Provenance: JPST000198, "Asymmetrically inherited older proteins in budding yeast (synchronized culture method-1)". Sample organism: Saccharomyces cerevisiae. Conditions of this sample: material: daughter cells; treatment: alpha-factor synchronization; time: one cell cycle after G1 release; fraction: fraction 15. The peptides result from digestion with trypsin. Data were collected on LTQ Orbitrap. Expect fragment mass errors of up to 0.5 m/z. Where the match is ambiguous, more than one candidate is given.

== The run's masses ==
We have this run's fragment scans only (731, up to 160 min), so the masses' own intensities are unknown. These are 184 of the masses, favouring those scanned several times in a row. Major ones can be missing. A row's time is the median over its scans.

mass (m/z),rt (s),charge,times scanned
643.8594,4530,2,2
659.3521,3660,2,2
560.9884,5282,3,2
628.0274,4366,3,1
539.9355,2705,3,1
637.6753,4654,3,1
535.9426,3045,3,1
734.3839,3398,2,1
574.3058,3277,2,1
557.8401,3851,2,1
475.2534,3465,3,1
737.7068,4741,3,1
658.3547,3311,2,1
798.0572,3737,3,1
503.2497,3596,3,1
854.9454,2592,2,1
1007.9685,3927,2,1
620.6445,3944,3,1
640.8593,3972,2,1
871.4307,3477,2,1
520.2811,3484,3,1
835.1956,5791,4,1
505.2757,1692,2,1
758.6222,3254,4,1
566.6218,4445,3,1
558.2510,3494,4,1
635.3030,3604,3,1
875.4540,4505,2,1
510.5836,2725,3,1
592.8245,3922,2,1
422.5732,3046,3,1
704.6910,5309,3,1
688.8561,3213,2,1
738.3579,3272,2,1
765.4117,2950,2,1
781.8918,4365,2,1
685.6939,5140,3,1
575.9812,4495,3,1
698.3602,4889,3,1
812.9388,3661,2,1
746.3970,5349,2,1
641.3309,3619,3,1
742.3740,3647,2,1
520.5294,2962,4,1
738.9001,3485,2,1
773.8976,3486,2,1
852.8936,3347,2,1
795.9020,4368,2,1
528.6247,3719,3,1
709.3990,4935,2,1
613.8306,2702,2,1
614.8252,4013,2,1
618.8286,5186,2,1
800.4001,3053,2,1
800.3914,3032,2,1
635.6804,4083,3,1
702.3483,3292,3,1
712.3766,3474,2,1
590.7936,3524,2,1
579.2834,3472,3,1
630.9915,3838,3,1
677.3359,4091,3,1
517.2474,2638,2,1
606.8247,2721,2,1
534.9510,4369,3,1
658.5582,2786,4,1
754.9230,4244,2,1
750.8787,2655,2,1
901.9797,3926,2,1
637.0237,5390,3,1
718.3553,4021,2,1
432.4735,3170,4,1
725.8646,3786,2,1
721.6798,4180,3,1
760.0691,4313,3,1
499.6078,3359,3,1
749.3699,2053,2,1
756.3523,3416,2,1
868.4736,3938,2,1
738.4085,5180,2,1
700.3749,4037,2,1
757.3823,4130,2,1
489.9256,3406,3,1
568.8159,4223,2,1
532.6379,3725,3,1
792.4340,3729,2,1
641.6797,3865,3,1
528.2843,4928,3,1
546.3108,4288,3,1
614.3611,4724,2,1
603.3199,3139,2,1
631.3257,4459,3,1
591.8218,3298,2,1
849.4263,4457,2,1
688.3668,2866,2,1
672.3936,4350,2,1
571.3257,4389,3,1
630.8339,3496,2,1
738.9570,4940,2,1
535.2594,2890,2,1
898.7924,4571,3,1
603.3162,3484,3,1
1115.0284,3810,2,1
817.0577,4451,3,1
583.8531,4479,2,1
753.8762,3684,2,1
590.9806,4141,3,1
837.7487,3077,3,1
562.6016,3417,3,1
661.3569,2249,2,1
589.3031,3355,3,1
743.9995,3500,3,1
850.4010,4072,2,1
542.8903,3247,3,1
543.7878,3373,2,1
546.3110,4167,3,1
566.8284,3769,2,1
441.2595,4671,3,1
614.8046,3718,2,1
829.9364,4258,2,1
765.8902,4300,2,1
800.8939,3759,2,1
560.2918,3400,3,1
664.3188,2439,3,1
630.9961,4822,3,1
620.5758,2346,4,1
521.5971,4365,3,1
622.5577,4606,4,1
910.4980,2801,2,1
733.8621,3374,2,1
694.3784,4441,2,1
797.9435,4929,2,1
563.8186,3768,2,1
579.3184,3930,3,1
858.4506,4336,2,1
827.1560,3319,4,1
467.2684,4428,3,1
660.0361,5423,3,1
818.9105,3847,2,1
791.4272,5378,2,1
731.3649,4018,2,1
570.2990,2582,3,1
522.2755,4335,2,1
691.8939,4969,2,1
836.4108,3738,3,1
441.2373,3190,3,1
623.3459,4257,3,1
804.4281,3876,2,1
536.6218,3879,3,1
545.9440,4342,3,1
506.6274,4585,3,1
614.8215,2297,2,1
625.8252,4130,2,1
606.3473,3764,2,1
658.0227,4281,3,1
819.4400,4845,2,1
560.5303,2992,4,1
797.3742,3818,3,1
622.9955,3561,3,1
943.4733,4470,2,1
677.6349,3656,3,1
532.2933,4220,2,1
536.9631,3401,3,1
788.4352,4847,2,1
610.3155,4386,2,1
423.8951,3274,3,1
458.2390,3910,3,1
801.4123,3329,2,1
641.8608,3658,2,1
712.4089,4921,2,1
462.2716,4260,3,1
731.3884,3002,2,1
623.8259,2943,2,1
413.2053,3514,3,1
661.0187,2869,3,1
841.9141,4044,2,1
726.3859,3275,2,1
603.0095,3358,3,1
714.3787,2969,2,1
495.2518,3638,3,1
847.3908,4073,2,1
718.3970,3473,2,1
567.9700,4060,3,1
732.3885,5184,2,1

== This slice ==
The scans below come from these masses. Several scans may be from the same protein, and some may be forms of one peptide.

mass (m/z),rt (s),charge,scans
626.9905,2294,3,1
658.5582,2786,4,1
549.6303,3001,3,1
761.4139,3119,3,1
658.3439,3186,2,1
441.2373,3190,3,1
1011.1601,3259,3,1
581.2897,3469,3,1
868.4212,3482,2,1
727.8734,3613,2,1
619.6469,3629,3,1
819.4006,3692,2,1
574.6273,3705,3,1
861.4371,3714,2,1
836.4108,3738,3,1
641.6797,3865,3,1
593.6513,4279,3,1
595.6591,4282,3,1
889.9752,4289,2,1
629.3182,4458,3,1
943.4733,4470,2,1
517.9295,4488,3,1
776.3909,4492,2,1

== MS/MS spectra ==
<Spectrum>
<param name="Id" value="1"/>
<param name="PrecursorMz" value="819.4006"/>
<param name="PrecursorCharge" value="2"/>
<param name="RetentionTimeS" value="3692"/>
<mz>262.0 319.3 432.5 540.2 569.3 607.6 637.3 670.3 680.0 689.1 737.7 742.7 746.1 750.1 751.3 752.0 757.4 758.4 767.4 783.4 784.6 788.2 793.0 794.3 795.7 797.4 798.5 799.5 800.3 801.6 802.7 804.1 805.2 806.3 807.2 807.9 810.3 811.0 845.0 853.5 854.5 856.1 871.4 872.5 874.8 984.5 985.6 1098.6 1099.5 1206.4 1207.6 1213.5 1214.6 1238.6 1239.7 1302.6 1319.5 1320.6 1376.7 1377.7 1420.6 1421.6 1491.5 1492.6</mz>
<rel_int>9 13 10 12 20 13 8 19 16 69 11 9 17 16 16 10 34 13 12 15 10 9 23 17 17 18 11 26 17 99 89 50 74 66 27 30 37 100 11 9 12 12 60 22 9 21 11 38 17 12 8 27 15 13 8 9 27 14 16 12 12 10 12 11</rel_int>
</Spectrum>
Ions assigned: 689.1 [y12^2+]; 871.4 [y8]; 1098.6 [y10]; 810.3 [p-H2O^2+]; 757.4 [y7]; 1213.5 [y11]; 1319.5 [b11]; 872.5 [y8 isotope]; 984.5 [y9]; 569.3 [y5]; 670.3 [y6]; 1099.5 [y10 isotope]; 1376.7 [y12]; 1214.6 [y11 isotope]; 1320.6 [b11 isotope]; 758.4 [y7 isotope]; 607.6 [y11^2+]; 1206.4 [b10]; 1377.7 [y12 isotope]; 1491.5 [b13]; 1420.6 [b12]; 767.4 [b6]; 540.2 [b4]; 985.6 [y9 isotope]; 1492.6 [b13 isotope]; 1421.6 [b12 isotope]; 1302.6 [b11-NH3]; 262.0 [b2]; 637.3 [b5-NH3]; 1207.6 [b10 isotope]
Proposed sequence: FNYDNLNSTHLTAK
Est. probability: 99%

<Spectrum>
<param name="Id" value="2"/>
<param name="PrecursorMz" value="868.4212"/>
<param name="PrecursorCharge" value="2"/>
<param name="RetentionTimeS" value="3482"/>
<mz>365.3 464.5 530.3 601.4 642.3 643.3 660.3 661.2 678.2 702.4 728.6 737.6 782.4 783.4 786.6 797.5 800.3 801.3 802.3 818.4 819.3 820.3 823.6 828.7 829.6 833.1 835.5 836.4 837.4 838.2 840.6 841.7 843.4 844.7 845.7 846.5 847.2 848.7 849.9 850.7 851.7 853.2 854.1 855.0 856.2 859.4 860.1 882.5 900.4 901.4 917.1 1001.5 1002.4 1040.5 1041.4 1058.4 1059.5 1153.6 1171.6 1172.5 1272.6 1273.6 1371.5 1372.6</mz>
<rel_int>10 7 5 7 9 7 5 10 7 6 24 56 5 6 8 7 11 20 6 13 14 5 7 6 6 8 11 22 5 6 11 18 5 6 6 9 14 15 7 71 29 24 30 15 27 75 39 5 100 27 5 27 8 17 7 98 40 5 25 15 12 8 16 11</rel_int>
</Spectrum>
Ions assigned: 900.4 [y8]; 1058.4 [y10]; 859.4 [p-H2O^2+]; 737.6 [y14^2+]; 1059.5 [y10 isotope]; 1001.5 [y9]; 901.4 [y8 isotope]; 1171.6 [y11]; 836.4 [b8]; 1040.5 [y10-H2O]; 1371.5 [b13]; 1172.5 [y11 isotope]; 819.3 [b8-NH3]; 818.4 [b8-H2O]; 1272.6 [b12 or y12]; 1372.6 [b13 isotope]; 365.3 [y3]; 661.2 [b6-NH3]; 1002.4 [y9 isotope]; 601.4 [y5]; 678.2 [b6]; 702.4 [y6]; 1153.6 [y11-H2O]; 820.3 [b8-NH3 isotope]; 837.4 [b8 isotope]; 882.5 [y8-H2O]; 660.3 [b6-H2O]
Proposed sequence: FDNSTLGTPTTHVSMK
Est. probability: 99%

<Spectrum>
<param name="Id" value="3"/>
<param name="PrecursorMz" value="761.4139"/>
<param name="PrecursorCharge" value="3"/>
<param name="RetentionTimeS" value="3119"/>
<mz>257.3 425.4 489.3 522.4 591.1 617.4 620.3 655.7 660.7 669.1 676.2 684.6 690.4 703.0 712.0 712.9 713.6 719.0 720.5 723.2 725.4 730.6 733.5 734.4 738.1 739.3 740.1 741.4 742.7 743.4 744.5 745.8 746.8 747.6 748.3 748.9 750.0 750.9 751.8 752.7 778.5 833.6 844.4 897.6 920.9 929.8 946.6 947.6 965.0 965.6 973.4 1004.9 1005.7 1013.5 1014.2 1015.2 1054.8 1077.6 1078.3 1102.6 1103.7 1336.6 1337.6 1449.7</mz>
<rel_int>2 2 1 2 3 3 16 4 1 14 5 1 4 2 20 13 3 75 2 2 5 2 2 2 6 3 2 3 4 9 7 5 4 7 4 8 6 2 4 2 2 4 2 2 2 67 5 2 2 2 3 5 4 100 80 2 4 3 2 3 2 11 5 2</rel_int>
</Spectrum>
Ions assigned: 1013.5 [y18^2+]; 719.0 [y19^3+]; 929.8 [y16^2+]; 620.3 [y10^2+ or y16^3+]; 669.1 [y11^2+]; 1336.6 [y11]; 946.6 [b9]; 725.4 [y12^2+]; 676.2 [y18^3+]; 1337.6 [y11 isotope]; 655.7 [b12^2+]; 1054.8 [b19^2+]; 591.1 [b11^2+]; 1102.6 [y9]; 1077.6 [y19^2+]; 973.4 [y8]; 617.4 [y5]; 844.4 [y7]; 965.0 [y17^2+]; 720.5 [b7]; 1449.7 [y12]; 947.6 [b9 isotope]; 1103.7 [y9 isotope]
Proposed sequence: KKPAPPTLLPHEENIQNAER
Est. probability: 99%

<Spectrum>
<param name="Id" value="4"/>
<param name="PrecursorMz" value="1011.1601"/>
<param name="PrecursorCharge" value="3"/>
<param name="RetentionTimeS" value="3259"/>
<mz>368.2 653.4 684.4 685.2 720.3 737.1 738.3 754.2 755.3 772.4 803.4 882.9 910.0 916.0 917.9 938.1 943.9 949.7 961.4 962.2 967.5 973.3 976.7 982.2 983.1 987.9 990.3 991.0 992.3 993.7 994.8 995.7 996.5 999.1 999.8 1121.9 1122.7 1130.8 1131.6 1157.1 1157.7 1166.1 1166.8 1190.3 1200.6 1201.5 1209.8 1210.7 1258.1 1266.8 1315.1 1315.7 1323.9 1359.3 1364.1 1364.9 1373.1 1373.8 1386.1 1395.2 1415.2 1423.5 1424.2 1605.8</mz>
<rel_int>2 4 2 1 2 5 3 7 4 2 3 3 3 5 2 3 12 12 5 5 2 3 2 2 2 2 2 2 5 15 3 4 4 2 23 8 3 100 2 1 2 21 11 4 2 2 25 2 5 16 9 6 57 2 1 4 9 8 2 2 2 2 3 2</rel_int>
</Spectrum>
Ions assigned: 1130.8 [y20^2+]; 1323.9 [y24^2+]; 1209.8 [y22^2+]; 1166.1 [y21^2+]; 1266.8 [y23^2+]; 943.9 [y26-H2O^3+ or y26-NH3^3+]; 949.7 [y26^3+]; 1315.1 [y24-NH3^2+ or y24-H2O^2+]; 1373.1 [y25^2+]; 1121.9 [b21^2+ or y20-H2O^2+]; 916.0 [y25^3+]; 653.4 [y6]; 1190.3 [b22^2+]; 973.3 [y27^3+]; 882.9 [y24^3+]; 803.4 [y14^2+]; 917.9 [y16^2+]; 1605.8 [y14]
Proposed sequence: NATVNNSAPIQSNDVHYNSNTHPIQAPK
Est. probability: 99%

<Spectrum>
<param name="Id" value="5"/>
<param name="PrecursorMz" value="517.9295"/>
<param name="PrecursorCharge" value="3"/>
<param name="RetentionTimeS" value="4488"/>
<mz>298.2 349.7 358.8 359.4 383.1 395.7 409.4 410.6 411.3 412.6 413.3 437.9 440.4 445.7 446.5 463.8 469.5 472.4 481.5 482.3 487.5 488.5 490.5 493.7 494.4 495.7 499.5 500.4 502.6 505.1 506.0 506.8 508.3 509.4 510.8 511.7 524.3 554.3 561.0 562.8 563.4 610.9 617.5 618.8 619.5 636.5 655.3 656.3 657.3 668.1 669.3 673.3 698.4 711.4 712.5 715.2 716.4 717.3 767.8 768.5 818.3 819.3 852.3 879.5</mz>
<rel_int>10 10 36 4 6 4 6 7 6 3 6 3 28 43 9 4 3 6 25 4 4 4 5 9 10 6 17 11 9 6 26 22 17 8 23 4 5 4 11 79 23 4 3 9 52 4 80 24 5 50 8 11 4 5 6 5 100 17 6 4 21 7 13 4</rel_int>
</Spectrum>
Ions assigned: 716.4 [y6]; 655.3 [b5-H2O]; 562.8 [y9^2+]; 619.5 [y10^2+ or y5]; 358.8 [y6^2+]; 440.4 [y7^2+]; 506.0 [y8^2+]; 717.3 [y6 isotope]; 673.3 [b5]; 712.5 [y11^2+]; 879.5 [y7]
Proposed sequence: QWINMYPELSHK[Label:13C(6)]
Est. probability: 99%

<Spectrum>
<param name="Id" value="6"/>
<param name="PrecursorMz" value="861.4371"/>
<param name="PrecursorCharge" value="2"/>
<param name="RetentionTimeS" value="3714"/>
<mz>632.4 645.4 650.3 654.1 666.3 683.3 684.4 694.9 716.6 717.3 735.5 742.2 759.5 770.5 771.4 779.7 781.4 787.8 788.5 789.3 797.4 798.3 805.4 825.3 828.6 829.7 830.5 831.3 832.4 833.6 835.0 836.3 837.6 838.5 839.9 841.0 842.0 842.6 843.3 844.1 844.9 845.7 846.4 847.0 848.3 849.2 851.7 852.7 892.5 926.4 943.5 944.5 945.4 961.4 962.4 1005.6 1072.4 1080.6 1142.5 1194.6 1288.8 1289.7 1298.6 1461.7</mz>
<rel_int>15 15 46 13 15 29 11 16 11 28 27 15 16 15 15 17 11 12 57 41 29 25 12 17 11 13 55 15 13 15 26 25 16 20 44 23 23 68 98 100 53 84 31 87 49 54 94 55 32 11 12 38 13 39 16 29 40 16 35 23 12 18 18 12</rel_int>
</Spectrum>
Ions assigned: 830.5 [b7]; 650.3 [y5]; 1072.4 [b9]; 944.5 [b8]; 1142.5 [y9]; 892.5 [y7]; 1005.6 [y8]; 717.3 [b6]; 1298.6 [b11]; 1289.7 [y10]; 694.9 [y11^2+]; 759.5 [y12^2+]; 831.3 [b7 isotope]; 645.4 [y10^2+]; 945.4 [b8 isotope]; 1461.7 [b12]; 926.4 [b8-H2O]
Proposed sequence: FGEVFHINKPEYNK
Est. probability: 99%

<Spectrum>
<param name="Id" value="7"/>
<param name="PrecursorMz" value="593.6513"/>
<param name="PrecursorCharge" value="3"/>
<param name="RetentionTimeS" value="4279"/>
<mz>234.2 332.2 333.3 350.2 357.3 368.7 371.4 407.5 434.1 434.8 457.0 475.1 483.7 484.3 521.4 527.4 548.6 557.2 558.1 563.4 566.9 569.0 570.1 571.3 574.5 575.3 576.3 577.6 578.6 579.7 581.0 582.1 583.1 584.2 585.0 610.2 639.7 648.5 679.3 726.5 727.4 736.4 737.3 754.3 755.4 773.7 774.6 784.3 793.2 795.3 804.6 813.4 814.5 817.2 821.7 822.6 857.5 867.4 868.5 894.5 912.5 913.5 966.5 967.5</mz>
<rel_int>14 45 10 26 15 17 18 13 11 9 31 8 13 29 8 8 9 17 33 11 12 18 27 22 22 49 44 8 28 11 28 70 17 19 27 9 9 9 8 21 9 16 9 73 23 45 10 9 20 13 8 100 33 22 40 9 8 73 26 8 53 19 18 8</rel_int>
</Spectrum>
Ions assigned: 813.4 [y7]; 867.4 [b9]; 754.3 [b8]; 912.5 [y8]; 773.7 [b15^2+]; 821.7 [y16^2+]; 814.5 [y7 isotope]; 457.0 [y8^2+]; 484.3 [y4]; 868.5 [b9 isotope]; 755.4 [b8 isotope]; 817.2 [b16^2+]; 726.5 [y6]; 793.2 [y15^2+]; 913.5 [y8 isotope]; 966.5 [b10]; 368.7 [b8-H2O^2+]; 736.4 [y14^2+]; 234.2 [y2]; 483.7 [b10^2+]; 434.1 [b9^2+]; 648.5 [b13^2+]; 610.2 [b6]; 727.4 [y6 isotope]; 967.5 [b10 isotope]; 527.4 [b11^2+]
Proposed sequence: HGINTSSGIVSELIHSK
Est. probability: 99%

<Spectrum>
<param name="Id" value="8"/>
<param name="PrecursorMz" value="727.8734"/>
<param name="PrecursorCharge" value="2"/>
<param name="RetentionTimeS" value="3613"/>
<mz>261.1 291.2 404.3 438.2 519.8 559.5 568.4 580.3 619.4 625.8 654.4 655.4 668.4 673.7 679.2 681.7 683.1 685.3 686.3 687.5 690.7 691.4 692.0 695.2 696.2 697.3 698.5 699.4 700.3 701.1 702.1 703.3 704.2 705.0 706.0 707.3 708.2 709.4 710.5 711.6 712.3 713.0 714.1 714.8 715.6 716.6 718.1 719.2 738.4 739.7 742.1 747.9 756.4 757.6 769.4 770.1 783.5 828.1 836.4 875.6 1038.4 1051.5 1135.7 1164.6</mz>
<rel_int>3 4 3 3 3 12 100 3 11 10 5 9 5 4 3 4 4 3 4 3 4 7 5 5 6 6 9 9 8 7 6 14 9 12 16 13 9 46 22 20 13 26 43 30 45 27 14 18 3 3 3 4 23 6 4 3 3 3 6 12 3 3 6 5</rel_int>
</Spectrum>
Ions assigned: 568.4 [y10^2+]; 719.2 [p-H2O^2+]; 559.5 [y10-H2O^2+]; 875.6 [y8]; 625.8 [y11^2+]; 1135.7 [y10]; 654.4 [y12^2+]; 519.8 [y9^2+]; 1038.4 [y9]; 438.2 [y8^2+]; 580.3 [b5]
Proposed sequence: FGDPYLHNTIGSK[Label:13C(6)]
Est. probability: 30%
Alternative assignments: something else (prob. 70%)

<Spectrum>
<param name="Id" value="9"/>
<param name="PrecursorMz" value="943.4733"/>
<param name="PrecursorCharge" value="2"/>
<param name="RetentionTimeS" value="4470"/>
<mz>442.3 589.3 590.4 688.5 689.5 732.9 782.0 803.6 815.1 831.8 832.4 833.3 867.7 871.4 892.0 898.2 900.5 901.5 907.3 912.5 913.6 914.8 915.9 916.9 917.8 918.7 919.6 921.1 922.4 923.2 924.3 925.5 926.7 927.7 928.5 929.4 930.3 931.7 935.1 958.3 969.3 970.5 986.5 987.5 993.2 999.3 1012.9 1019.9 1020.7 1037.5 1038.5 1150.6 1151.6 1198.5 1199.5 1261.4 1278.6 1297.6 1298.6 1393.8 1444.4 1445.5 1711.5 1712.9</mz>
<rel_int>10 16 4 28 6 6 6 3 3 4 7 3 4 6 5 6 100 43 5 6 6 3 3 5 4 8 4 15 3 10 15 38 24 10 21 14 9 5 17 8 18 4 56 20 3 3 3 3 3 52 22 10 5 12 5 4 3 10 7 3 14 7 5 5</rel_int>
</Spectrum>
Ions assigned: 900.5 [y8]; 986.5 [b8]; 1037.5 [y9]; 901.5 [y8 isotope]; 688.5 [y6]; 1038.5 [y9 isotope]; 987.5 [b8 isotope]; 969.3 [b8-NH3]; 589.3 [y5]; 1198.5 [b10]; 1150.6 [y10]; 1297.6 [b11]; 442.3 [y4]; 1298.6 [b11 isotope]; 832.4 [b7-NH3]; 689.5 [y6 isotope]; 782.0 [y14^2+]; 1199.5 [b10 isotope]; 1151.6 [y10 isotope]; 970.5 [b8-NH3 isotope]; 590.4 [y5 isotope]; 1278.6 [y11]; 833.3 [b7-NH3 isotope]
Proposed sequence: YC[Carbamidomethyl]VANQLHPDVFPAVR
Est. probability: 99%

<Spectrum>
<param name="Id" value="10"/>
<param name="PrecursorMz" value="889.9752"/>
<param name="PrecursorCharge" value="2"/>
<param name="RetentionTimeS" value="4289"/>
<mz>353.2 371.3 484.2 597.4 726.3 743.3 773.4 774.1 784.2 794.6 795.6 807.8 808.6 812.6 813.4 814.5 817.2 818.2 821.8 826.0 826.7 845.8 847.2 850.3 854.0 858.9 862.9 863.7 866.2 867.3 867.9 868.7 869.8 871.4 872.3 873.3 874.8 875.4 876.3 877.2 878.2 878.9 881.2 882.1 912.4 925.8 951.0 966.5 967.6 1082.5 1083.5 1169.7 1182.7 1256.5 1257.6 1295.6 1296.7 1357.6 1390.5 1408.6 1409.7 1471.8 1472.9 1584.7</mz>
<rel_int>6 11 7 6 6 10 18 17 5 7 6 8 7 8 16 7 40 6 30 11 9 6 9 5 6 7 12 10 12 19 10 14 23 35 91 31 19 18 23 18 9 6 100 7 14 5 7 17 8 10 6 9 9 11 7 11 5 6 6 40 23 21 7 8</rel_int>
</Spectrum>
Same neutral mass as scan 7, at another charge and at about the same time. Recurring here: that scan's b10, b15^2+, b16^2+, y4, y6, y7, y8 and y16^2+.
Ions assigned: 881.2 [p-H2O^2+]; 1408.6 [b14]; 817.2 [b16^2+]; 821.8 [y16^2+]; 1409.7 [b14 isotope]; 1471.8 [y14]; 867.3 [b9]; 773.4 [b15^2+]; 966.5 [b10]; 813.4 [y7]; 912.4 [y8]; 1295.6 [b13]; 1256.5 [y12]; 371.3 [y3]; 1082.5 [y10]; 1182.7 [b12]; 1169.7 [y11]; 967.6 [b10 isotope]; 1584.7 [y15]; 814.5 [y7 isotope]; 484.2 [y4]; 1472.9 [y14 isotope]; 1257.6 [y12 isotope]; 1083.5 [y10 isotope]; 726.3 [y6]; 353.2 [y3-H2O]; 597.4 [y5]; 1390.5 [b14-H2O]; 1357.6 [y13]; 1296.7 [b13 isotope]; 850.3 [b9-NH3]
Proposed sequence: HGINTSSGIVSELIHSK
Est. probability: 99%

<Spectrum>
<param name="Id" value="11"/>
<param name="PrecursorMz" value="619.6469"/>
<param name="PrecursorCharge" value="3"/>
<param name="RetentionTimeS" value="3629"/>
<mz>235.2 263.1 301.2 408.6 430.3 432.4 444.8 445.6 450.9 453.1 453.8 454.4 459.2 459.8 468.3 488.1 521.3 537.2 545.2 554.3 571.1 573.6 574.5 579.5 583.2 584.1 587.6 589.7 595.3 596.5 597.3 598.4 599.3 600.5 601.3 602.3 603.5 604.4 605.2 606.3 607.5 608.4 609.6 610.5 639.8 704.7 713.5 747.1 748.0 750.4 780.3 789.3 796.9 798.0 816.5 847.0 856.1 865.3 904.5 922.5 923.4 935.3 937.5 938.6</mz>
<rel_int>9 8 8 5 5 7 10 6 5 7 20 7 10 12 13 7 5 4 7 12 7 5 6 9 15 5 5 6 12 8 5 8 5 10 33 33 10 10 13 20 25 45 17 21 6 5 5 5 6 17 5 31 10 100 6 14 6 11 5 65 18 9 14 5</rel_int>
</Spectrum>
Ions assigned: nothing assigned
Proposed sequence: unassigned

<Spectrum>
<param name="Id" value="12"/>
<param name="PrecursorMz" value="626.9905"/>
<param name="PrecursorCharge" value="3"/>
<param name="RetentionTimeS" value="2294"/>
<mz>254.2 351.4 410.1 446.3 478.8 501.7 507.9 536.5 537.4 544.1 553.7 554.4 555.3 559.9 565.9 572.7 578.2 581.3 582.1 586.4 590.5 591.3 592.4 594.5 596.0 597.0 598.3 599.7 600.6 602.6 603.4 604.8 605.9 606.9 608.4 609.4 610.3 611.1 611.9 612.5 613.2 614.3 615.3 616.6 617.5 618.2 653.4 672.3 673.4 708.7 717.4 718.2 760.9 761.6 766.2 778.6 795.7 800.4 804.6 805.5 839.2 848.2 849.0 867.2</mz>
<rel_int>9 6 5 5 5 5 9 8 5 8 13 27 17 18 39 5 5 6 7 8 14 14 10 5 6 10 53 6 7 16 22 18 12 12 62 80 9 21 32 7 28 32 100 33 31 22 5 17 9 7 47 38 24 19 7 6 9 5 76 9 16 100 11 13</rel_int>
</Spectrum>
Ions assigned: 848.2 [y16^2+]; 804.6 [y15^2+]; 598.3 [y17^3+]; 717.4 [y13^2+ or b14^2+]; 565.9 [y16^3+]; 760.9 [y14^2+]; 604.8 [b12^2+]; 672.3 [y6]; 867.2 [b17^2+]; 507.9 [y14^3+]; 673.4 [y6 isotope]; 254.2 [b3-H2O]; 544.1 [y10^2+]; 612.5 [y11^2+]; 800.4 [y7]
Proposed sequence: SPSSSPIHNATKPEEAVK
Est. probability: 99%

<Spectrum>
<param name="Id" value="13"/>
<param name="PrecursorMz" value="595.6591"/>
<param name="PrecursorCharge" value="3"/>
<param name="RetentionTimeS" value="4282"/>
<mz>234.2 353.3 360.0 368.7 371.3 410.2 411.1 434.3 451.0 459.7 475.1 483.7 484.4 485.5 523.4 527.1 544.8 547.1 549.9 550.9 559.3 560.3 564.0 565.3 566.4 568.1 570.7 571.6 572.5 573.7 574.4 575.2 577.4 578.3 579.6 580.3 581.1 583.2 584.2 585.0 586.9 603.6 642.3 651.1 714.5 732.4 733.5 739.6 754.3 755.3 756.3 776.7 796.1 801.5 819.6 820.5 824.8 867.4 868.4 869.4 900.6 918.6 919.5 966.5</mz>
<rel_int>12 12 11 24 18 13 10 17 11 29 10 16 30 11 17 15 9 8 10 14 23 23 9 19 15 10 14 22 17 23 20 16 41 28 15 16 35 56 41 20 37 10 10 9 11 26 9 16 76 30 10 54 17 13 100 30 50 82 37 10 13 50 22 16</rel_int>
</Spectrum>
Relative to scan 10, the neutral mass is about 6.02 Da heavier. The peaks in common include that scan's b9 and b10. Shifted by that mass, divided by the ion's charge: that scan's y6 to 732.4, y7 to 819.6, y8 to 918.6, y16^2+ to 824.8.
Ions assigned: 819.6 [y7]; 867.4 [b9]; 754.3 [b8]; 824.8 [y16^2+]; 918.6 [y8]; 868.4 [b9 isotope]; 755.3 [b8 isotope]; 820.5 [y7 isotope]; 459.7 [y8^2+]; 732.4 [y6]; 919.5 [y8 isotope]; 796.1 [y15^2+]; 434.3 [b9^2+]; 483.7 [b10^2+]; 739.6 [y14^2+]; 966.5 [b10]; 801.5 [y7-H2O]; 410.2 [y7^2+]; 733.5 [y6 isotope]; 544.8 [y10^2+]
Proposed sequence: HGINTSSGIVSELIHSK[Label:13C(6)]
Est. probability: 99%

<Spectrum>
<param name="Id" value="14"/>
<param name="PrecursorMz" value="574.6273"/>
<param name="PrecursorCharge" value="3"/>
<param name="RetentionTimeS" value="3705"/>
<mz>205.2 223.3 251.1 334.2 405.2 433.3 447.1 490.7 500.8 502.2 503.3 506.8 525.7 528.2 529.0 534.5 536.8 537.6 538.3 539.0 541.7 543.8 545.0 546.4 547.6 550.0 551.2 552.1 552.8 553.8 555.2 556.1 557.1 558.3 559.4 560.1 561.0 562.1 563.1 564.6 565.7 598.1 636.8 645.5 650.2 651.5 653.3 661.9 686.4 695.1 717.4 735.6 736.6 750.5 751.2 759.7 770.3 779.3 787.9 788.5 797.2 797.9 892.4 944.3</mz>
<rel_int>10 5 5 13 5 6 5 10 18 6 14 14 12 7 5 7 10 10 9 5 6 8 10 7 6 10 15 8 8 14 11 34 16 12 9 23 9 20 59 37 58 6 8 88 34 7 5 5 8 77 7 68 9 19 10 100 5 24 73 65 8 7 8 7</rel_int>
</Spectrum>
Same neutral mass as scan 6, in a different charge state and at about the same time. The peaks in common include that scan's b6, b8, y5, y7, y10^2+, y11^2+ and y12^2+.
Ions assigned: 759.7 [y12^2+]; 645.5 [y10^2+]; 695.1 [y11^2+]; 787.9 [y13^2+]; 650.2 [y5]; 503.3 [y8^2+]; 506.8 [y12^3+]; 334.2 [b3]; 525.7 [y13^3+]; 205.2 [b2]; 536.8 [b9^2+]; 892.4 [y7]; 944.3 [b8]; 717.4 [b6]; 433.3 [b4]; 405.2 [a4]; 447.1 [y7^2+]
Proposed sequence: FGEVFHINKPEYNK
Est. probability: 99%

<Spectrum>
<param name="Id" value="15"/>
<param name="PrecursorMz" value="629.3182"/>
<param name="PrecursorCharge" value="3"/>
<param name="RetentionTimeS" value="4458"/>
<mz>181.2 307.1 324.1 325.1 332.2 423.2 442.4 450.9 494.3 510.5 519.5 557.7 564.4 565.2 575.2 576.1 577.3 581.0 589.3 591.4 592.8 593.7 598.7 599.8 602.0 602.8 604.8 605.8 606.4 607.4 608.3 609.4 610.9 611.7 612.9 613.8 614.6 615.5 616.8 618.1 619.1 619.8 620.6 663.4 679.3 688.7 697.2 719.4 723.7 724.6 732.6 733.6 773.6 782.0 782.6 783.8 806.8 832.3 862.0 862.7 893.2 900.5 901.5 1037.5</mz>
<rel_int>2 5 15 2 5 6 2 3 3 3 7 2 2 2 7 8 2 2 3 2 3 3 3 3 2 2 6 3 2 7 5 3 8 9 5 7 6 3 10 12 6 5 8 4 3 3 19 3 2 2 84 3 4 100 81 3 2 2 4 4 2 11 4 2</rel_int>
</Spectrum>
Same neutral mass as scan 9, in a different charge state and at about the same time. Shared peaks include that scan's y5, y8, y9 and y14^2+.
Ions assigned: 782.0 [y14^2+]; 732.6 [y13^2+]; 697.2 [y12^2+]; 324.1 [b2]; 900.5 [y8]; 576.1 [y10^2+]; 519.5 [y9^2+]; 423.2 [b3]; 862.0 [y15^2+]; 901.5 [y8 isotope]; 494.3 [b4]; 599.8 [b10^2+]; 450.9 [y8^2+]; 589.3 [y5]; 719.4 [b6-NH3]; 1037.5 [y9]
Proposed sequence: YC[Carbamidomethyl]VANQLHPDVFPAVR
Est. probability: 99%

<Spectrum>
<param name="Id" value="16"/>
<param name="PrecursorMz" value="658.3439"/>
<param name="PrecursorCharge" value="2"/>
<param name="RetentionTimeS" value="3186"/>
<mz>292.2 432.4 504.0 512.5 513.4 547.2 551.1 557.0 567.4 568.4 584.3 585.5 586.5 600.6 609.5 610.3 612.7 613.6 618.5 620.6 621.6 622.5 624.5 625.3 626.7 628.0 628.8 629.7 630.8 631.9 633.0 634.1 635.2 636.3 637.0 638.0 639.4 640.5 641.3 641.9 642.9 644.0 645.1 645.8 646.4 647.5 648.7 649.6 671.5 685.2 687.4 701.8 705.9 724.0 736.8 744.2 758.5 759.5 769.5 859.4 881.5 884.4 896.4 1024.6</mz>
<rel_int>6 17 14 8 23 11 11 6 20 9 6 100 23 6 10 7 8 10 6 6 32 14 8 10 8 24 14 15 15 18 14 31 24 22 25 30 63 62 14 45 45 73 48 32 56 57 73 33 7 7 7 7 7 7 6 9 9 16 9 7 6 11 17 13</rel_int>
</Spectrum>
Ions assigned: 646.4 [y6]; 432.4 [y4]; 896.4 [y8]; 759.5 [y7]; 1024.6 [y9]; 884.4 [b7]; 547.2 [y5]; 769.5 [b6]; 292.2 [b2]
Proposed sequence: YQQHIVDLSGR
Est. probability: 98%

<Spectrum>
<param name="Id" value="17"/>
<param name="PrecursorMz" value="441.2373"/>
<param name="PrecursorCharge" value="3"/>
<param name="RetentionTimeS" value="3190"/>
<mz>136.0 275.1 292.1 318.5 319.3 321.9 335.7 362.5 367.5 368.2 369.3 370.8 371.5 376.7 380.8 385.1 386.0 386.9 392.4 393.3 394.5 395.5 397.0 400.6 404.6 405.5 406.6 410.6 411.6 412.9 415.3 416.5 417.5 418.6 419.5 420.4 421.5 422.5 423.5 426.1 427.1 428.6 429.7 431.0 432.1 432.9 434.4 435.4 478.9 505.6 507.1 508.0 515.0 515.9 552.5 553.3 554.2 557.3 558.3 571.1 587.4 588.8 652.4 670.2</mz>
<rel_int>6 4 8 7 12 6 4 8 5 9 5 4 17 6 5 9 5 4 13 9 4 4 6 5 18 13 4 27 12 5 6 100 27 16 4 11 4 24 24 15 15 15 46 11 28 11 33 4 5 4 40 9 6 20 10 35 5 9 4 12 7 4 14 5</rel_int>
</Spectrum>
Against scan 16, the neutral mass is about 6.02 Da heavier. Recurring here: scan 16's b2. Shifted by that mass: scan 16's y5 to 553.3, y6 to 652.4.
Ions assigned: 553.3 [y5]; 515.9 [y9^2+]; 652.4 [y6]; 420.4 [b3 or y4-H2O]; 385.1 [b6^2+]; 557.3 [b4]; 292.1 [b2]; 670.2 [b5]; 554.2 [y5 isotope]; 275.1 [b2-NH3]; 335.7 [b5^2+]; 558.3 [b4 isotope]
Proposed sequence: YQQHIVDLSGR[Label:13C(6)]
Est. probability: 95%

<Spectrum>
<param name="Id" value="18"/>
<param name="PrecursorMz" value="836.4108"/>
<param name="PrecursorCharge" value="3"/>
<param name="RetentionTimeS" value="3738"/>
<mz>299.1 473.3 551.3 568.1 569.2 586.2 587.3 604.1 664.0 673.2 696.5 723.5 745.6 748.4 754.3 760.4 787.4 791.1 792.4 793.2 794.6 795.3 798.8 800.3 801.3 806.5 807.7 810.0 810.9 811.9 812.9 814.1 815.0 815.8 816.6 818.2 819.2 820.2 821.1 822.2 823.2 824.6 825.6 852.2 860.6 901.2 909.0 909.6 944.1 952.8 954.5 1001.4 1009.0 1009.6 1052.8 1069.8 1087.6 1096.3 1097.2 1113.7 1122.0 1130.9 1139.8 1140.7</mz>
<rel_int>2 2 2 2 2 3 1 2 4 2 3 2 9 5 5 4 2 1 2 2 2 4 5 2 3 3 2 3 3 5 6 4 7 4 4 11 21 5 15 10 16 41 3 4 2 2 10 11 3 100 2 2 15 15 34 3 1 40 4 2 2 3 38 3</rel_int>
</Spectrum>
Ions assigned: 952.8 [y16^2+]; 824.6 [b15^2+]; 1096.3 [y19^2+]; 1139.8 [y20^2+]; 1052.8 [y18^2+]; 1009.0 [y17^2+]; 909.0 [y15^2+]; 745.6 [y12^2+]; 852.2 [y14^2+]; 664.0 [y11^2+]; 586.2 [b6-H2O]; 587.3 [b6-H2O isotope]
Proposed sequence: NDSSSISNNVYSSEYHPIKPLR
Est. probability: 99%

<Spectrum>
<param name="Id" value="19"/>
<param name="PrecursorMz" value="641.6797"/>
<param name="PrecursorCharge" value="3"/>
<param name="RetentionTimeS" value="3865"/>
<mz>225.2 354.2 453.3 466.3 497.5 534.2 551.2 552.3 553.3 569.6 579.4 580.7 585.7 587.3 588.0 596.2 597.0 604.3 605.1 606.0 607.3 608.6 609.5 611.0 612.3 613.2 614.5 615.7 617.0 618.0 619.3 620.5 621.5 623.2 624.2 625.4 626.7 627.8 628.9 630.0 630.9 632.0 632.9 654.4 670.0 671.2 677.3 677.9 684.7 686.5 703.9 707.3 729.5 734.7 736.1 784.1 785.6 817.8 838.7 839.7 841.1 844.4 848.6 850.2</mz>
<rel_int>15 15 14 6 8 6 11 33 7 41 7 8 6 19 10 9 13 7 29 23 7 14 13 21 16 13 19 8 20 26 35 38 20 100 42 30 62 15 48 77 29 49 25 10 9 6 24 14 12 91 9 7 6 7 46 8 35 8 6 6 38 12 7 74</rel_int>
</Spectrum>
Ions assigned: 686.5 [y12^2+]; 850.2 [y15^2+]; 736.1 [y13^2+]; 785.6 [y14^2+]; 552.3 [b5]; 587.3 [y10^2+]; 354.2 [b3]; 225.2 [b2]; 453.3 [b4]; 597.0 [b11-H2O^2+]; 670.0 [b12^2+]; 553.3 [b5 isotope]; 534.2 [b5-H2O]
Proposed sequence: SHEVVPTPLIHQISGM[Oxidation]R[Label:13C(6)]
Est. probability: 40%
Alternative assignments: SHEVVPTPLIH[Oxidation]QISGMR[Label:13C(6)] (prob. 25%); SHEVVP[Oxidation]TPLIHQISGMR[Label:13C(6)] (prob. 15%); SHEVVPTP[Oxidation]LIHQISGMR[Label:13C(6)] (prob. 15%)
The peaks do not settle the modification site.

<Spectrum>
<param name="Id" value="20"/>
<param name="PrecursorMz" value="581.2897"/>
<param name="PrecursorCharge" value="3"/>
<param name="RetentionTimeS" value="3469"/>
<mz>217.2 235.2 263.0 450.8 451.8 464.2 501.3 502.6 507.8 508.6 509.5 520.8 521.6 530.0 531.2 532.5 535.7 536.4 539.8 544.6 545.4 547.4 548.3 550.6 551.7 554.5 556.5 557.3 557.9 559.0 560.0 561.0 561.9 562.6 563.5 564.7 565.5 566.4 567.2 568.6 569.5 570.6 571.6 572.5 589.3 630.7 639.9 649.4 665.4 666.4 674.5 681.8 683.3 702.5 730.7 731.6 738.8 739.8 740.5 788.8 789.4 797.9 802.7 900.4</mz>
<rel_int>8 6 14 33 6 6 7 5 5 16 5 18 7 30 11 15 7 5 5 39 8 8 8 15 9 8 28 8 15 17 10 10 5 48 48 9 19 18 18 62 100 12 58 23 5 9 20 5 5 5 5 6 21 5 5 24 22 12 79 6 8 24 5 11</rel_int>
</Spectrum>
Ions assigned: 740.5 [y14^2+]; 568.6 [b11^2+]; 797.9 [y15^2+]; 731.6 [y14-H2O^2+]; 683.3 [y13^2+]; 639.9 [y12^2+]; 263.0 [b2]; 235.2 [a2]; 464.2 [b4]
Proposed sequence: FDNSTLGTPTTHVSMK[Label:13C(6)]
Est. probability: 85%
Alternative assignments: something else (prob. 15%)

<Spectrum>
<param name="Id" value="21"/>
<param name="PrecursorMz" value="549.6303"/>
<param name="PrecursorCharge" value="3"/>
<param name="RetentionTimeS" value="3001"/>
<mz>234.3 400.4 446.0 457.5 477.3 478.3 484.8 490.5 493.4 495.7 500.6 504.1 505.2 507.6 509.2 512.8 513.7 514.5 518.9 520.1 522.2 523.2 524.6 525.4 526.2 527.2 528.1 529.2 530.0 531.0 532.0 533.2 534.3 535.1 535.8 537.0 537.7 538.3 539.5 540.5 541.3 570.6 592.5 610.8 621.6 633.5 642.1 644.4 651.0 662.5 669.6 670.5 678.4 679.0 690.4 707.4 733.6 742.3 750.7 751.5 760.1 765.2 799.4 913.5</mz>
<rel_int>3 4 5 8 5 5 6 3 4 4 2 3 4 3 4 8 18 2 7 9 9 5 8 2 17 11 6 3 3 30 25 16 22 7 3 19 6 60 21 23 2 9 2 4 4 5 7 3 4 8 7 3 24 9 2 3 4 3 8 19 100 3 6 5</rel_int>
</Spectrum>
Ions assigned: 760.1 [y13^2+]; 678.4 [y12^2+]; 513.7 [y9^2+]; 570.6 [y10^2+]; 662.5 [y6]; 799.4 [y7]; 913.5 [y8]; 400.4 [y7^2+]; 234.3 [y2]; 707.4 [b12^2+]; 644.4 [y6-H2O]
Proposed sequence: KYSEIINHESVISK
Est. probability: 99%

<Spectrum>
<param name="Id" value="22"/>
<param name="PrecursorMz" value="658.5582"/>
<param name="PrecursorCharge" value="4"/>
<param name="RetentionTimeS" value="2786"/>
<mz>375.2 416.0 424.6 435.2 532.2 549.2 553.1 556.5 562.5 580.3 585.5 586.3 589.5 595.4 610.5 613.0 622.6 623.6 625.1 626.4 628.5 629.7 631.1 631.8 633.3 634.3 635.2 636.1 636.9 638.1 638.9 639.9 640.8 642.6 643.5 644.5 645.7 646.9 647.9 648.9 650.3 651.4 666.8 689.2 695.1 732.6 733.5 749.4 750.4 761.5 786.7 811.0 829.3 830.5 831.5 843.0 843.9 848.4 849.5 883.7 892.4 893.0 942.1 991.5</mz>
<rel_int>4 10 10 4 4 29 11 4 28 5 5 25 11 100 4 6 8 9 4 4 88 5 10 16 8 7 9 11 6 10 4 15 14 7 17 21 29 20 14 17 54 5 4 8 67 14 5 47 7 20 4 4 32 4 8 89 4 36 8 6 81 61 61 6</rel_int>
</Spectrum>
Ions assigned: 595.4 [b10^2+ or b15^3+]; 843.0 [b14^2+]; 628.5 [b16^3+]; 892.4 [b15^2+]; 695.1 [b18^3+ or b12-H2O^2+]; 942.1 [b16^2+]; 650.3 [y5]; 749.4 [y6]; 848.4 [y7]; 829.3 [b21^3+]; 549.2 [y4]; 562.5 [b14^3+]; 761.5 [b13^2+]; 831.5 [y7-NH3 or a7]; 849.5 [y7 isotope]; 750.4 [y6 isotope]; 991.5 [b17^2+]; 651.4 [y5 isotope]; 532.2 [y4-NH3]; 435.2 [y3]; 375.2 [y6^2+]
Proposed sequence: HKPVYHPSQDC[Carbamidomethyl]GDYVVVTNC[Carbamidomethyl]QK
Est. probability: 98%

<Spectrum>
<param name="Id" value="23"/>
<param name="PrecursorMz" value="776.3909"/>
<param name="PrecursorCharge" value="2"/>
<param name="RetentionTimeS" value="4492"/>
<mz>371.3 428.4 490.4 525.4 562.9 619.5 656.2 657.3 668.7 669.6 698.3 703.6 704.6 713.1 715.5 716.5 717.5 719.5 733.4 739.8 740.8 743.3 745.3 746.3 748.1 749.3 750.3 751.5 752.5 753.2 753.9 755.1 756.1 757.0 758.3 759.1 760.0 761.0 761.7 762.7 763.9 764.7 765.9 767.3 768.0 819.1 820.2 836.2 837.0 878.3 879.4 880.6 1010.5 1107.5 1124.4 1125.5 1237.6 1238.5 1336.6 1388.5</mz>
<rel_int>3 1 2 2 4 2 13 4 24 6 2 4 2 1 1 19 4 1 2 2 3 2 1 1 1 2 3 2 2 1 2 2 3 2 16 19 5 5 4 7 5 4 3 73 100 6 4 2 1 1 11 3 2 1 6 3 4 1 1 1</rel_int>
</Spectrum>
Same neutral mass as scan 5, at another charge and at about the same time. Shared peaks include that scan's y6, y7 and y9^2+.
Ions assigned: 767.3 [p-H2O^2+]; 716.5 [y6]; 656.2 [b5-NH3]; 879.4 [y7]; 1124.4 [y9]; 1237.6 [y10]; 717.5 [y6 isotope]; 657.3 [b5-NH3 isotope]; 562.9 [y9^2+]; 880.6 [y7 isotope]; 1125.5 [y9 isotope]; 525.4 [b4-NH3]; 1238.5 [y10 isotope]
Proposed sequence: QWINMYPELSHK[Label:13C(6)]
Est. probability: 99%

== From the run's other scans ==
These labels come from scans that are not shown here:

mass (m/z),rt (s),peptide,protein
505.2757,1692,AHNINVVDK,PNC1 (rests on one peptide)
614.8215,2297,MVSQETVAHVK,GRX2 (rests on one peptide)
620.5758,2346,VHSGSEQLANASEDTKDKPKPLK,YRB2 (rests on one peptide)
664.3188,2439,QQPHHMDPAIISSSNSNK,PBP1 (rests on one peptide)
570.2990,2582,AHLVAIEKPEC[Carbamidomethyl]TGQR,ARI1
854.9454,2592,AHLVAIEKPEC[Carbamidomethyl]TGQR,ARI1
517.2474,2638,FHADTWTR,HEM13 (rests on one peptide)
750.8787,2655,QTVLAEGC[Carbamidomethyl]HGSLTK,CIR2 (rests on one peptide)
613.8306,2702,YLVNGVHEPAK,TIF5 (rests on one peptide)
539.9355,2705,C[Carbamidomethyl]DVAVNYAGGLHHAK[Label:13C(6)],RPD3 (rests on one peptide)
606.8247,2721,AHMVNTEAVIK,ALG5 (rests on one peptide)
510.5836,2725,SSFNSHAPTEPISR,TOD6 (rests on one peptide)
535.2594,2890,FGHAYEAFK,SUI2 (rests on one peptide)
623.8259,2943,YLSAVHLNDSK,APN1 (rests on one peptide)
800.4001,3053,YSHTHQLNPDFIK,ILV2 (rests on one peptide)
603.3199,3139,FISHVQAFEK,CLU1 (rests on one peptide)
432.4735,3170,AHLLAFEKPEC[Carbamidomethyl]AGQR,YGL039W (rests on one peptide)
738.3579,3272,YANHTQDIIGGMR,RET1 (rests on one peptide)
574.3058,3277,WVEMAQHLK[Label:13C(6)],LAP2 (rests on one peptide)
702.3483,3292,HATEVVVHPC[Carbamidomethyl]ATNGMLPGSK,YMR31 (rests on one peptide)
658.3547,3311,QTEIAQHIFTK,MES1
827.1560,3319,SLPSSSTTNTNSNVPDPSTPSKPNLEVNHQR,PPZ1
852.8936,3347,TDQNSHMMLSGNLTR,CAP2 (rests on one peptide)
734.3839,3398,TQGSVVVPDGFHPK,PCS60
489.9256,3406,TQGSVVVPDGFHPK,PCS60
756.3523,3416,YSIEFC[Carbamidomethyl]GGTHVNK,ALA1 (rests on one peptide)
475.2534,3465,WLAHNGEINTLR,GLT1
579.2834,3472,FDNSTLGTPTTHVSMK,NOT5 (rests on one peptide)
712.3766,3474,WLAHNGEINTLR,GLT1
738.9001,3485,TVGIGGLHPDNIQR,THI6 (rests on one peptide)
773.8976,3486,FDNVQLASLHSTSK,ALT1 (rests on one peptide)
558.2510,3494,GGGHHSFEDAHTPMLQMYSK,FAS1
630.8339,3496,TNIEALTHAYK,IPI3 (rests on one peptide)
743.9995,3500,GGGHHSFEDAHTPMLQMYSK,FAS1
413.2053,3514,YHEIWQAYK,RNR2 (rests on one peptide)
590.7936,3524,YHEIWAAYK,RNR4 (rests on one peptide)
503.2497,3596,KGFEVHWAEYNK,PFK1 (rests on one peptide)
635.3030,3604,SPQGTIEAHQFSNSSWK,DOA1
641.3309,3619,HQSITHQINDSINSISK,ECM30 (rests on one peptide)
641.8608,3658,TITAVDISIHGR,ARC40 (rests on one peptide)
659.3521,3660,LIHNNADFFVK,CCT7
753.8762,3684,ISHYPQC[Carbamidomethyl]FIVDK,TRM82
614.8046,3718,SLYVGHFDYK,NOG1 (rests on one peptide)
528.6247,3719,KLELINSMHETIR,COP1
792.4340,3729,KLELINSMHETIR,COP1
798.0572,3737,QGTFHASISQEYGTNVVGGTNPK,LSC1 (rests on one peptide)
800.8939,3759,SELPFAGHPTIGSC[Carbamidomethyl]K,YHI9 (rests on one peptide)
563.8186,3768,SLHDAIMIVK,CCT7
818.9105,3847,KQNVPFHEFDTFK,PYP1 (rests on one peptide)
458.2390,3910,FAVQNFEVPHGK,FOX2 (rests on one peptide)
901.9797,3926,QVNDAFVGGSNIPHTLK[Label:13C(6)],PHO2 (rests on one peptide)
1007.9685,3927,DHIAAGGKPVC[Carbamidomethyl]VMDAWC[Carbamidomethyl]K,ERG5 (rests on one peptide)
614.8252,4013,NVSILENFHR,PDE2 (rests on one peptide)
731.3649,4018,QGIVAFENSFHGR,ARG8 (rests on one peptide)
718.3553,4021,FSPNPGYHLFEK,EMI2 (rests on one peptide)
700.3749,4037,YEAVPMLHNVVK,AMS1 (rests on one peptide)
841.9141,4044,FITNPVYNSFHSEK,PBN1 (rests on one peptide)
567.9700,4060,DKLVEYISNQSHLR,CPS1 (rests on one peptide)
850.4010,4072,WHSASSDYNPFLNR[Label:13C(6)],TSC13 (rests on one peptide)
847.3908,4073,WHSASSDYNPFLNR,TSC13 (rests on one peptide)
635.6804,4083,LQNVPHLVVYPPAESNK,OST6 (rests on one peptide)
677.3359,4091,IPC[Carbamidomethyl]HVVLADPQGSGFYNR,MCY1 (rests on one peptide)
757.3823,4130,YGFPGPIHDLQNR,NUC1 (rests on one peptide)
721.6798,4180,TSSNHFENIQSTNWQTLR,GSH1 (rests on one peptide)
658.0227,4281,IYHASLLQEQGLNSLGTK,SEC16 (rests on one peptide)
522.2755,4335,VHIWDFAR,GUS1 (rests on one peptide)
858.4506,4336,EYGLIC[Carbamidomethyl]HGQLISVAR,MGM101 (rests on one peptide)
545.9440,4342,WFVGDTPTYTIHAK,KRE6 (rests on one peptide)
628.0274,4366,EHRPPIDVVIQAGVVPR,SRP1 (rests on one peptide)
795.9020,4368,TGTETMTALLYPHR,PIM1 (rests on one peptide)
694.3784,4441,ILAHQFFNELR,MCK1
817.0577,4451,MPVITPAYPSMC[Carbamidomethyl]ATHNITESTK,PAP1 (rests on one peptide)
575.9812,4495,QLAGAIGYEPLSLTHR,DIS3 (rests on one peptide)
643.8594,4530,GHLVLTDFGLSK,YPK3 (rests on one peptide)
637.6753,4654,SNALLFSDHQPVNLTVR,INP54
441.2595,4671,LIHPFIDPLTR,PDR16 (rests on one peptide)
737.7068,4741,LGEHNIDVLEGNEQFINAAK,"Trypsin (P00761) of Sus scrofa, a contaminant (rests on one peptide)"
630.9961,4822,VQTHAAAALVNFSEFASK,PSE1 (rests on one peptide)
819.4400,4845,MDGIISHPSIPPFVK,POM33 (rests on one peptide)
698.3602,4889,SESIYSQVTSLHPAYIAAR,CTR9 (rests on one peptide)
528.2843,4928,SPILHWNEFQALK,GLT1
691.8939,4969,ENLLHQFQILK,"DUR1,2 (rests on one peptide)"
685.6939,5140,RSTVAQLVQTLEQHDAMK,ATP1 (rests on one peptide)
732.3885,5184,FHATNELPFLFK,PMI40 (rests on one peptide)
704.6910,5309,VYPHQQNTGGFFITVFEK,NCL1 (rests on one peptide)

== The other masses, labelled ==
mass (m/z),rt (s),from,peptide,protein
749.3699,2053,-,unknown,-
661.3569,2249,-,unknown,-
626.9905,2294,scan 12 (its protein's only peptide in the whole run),SPSSSPIHNATKPEEAVK,NOT3 (rests on one peptide)
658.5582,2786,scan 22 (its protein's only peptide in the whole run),HKPVYHPSQDC[Carbamidomethyl]GDYVVVTNC[Carbamidomethyl]QK,MRPL23 (rests on one peptide)
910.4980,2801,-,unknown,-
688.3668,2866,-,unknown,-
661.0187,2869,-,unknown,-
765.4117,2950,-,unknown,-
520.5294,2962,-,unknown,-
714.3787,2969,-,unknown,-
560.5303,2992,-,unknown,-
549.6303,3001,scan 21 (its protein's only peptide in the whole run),KYSEIINHESVISK,BRE1 (rests on one peptide)
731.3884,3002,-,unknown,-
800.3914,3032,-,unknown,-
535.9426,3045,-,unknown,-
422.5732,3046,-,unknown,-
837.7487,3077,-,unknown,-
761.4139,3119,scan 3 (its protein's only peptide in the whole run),KKPAPPTLLPHEENIQNAER,SUB1 (rests on one peptide)
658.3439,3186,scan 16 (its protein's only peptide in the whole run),YQQHIVDLSGR,RIA1 (rests on one peptide)
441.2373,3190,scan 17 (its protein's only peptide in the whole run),YQQHIVDLSGR[Label:13C(6)],RIA1 (rests on one peptide)
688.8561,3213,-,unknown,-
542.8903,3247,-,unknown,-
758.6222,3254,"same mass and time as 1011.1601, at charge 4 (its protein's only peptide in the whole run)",NATVNNSAPIQSNDVHYNSNTHPIQAPK,MSL5 (rests on one peptide)
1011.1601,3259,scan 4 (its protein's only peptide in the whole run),NATVNNSAPIQSNDVHYNSNTHPIQAPK,MSL5 (rests on one peptide)
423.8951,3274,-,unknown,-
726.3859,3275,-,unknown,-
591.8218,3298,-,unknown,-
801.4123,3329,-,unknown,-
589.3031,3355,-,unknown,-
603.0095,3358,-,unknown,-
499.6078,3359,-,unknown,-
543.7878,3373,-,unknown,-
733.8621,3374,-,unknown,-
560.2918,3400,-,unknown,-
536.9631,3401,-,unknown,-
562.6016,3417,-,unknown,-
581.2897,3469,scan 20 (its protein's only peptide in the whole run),FDNSTLGTPTTHVSMK[Label:13C(6)],NOT5 (rests on one peptide)
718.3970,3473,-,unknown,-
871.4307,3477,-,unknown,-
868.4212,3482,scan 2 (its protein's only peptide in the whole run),FDNSTLGTPTTHVSMK,NOT5 (rests on one peptide)
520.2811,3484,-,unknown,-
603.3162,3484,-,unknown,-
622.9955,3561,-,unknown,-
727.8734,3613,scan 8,FGDPYLHNTIGSK[Label:13C(6)] (only a guess),"GET4, if the peptide is right"
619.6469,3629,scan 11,unknown,-
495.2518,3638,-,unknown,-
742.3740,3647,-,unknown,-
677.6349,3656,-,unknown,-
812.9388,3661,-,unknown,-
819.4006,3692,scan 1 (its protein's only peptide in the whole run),FNYDNLNSTHLTAK,PSP1 (rests on one peptide)
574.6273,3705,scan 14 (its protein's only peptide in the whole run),FGEVFHINKPEYNK,PLP2 (rests on one peptide)
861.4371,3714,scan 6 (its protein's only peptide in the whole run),FGEVFHINKPEYNK,PLP2 (rests on one peptide)
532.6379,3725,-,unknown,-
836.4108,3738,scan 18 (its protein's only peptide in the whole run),NDSSSISNNVYSSEYHPIKPLR,YDL180W (rests on one peptide)
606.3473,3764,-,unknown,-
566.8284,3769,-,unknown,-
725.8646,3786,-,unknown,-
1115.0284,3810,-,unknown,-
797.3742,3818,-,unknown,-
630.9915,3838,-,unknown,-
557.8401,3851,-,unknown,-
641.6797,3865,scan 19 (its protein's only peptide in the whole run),SHEVVPTPLIHQISGM[Oxidation]R[Label:13C(6)] (site uncertain),RIO2 (rests on one peptide)
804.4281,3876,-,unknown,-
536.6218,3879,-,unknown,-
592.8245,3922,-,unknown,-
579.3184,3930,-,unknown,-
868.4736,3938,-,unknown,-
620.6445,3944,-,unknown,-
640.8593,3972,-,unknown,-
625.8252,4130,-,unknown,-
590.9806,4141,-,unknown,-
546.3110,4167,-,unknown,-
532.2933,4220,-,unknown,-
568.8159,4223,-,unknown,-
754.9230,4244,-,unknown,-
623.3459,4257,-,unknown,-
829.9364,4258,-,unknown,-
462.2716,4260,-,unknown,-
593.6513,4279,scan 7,HGINTSSGIVSELIHSK,ARI1
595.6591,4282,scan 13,HGINTSSGIVSELIHSK[Label:13C(6)],ARI1
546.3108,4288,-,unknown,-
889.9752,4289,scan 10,HGINTSSGIVSELIHSK,ARI1
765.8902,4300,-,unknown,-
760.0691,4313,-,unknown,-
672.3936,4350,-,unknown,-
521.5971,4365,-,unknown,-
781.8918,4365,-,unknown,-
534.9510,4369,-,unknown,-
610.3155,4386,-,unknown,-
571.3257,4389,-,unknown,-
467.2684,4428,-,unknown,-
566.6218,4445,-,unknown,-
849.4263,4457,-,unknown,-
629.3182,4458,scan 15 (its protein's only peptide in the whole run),YC[Carbamidomethyl]VANQLHPDVFPAVR,DPL1 (rests on one peptide)
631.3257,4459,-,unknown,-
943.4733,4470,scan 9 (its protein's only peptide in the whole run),YC[Carbamidomethyl]VANQLHPDVFPAVR,DPL1 (rests on one peptide)
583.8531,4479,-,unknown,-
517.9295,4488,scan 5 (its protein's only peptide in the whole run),QWINMYPELSHK[Label:13C(6)],HEM12 (rests on one peptide)
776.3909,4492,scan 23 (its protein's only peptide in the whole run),QWINMYPELSHK[Label:13C(6)],HEM12 (rests on one peptide)
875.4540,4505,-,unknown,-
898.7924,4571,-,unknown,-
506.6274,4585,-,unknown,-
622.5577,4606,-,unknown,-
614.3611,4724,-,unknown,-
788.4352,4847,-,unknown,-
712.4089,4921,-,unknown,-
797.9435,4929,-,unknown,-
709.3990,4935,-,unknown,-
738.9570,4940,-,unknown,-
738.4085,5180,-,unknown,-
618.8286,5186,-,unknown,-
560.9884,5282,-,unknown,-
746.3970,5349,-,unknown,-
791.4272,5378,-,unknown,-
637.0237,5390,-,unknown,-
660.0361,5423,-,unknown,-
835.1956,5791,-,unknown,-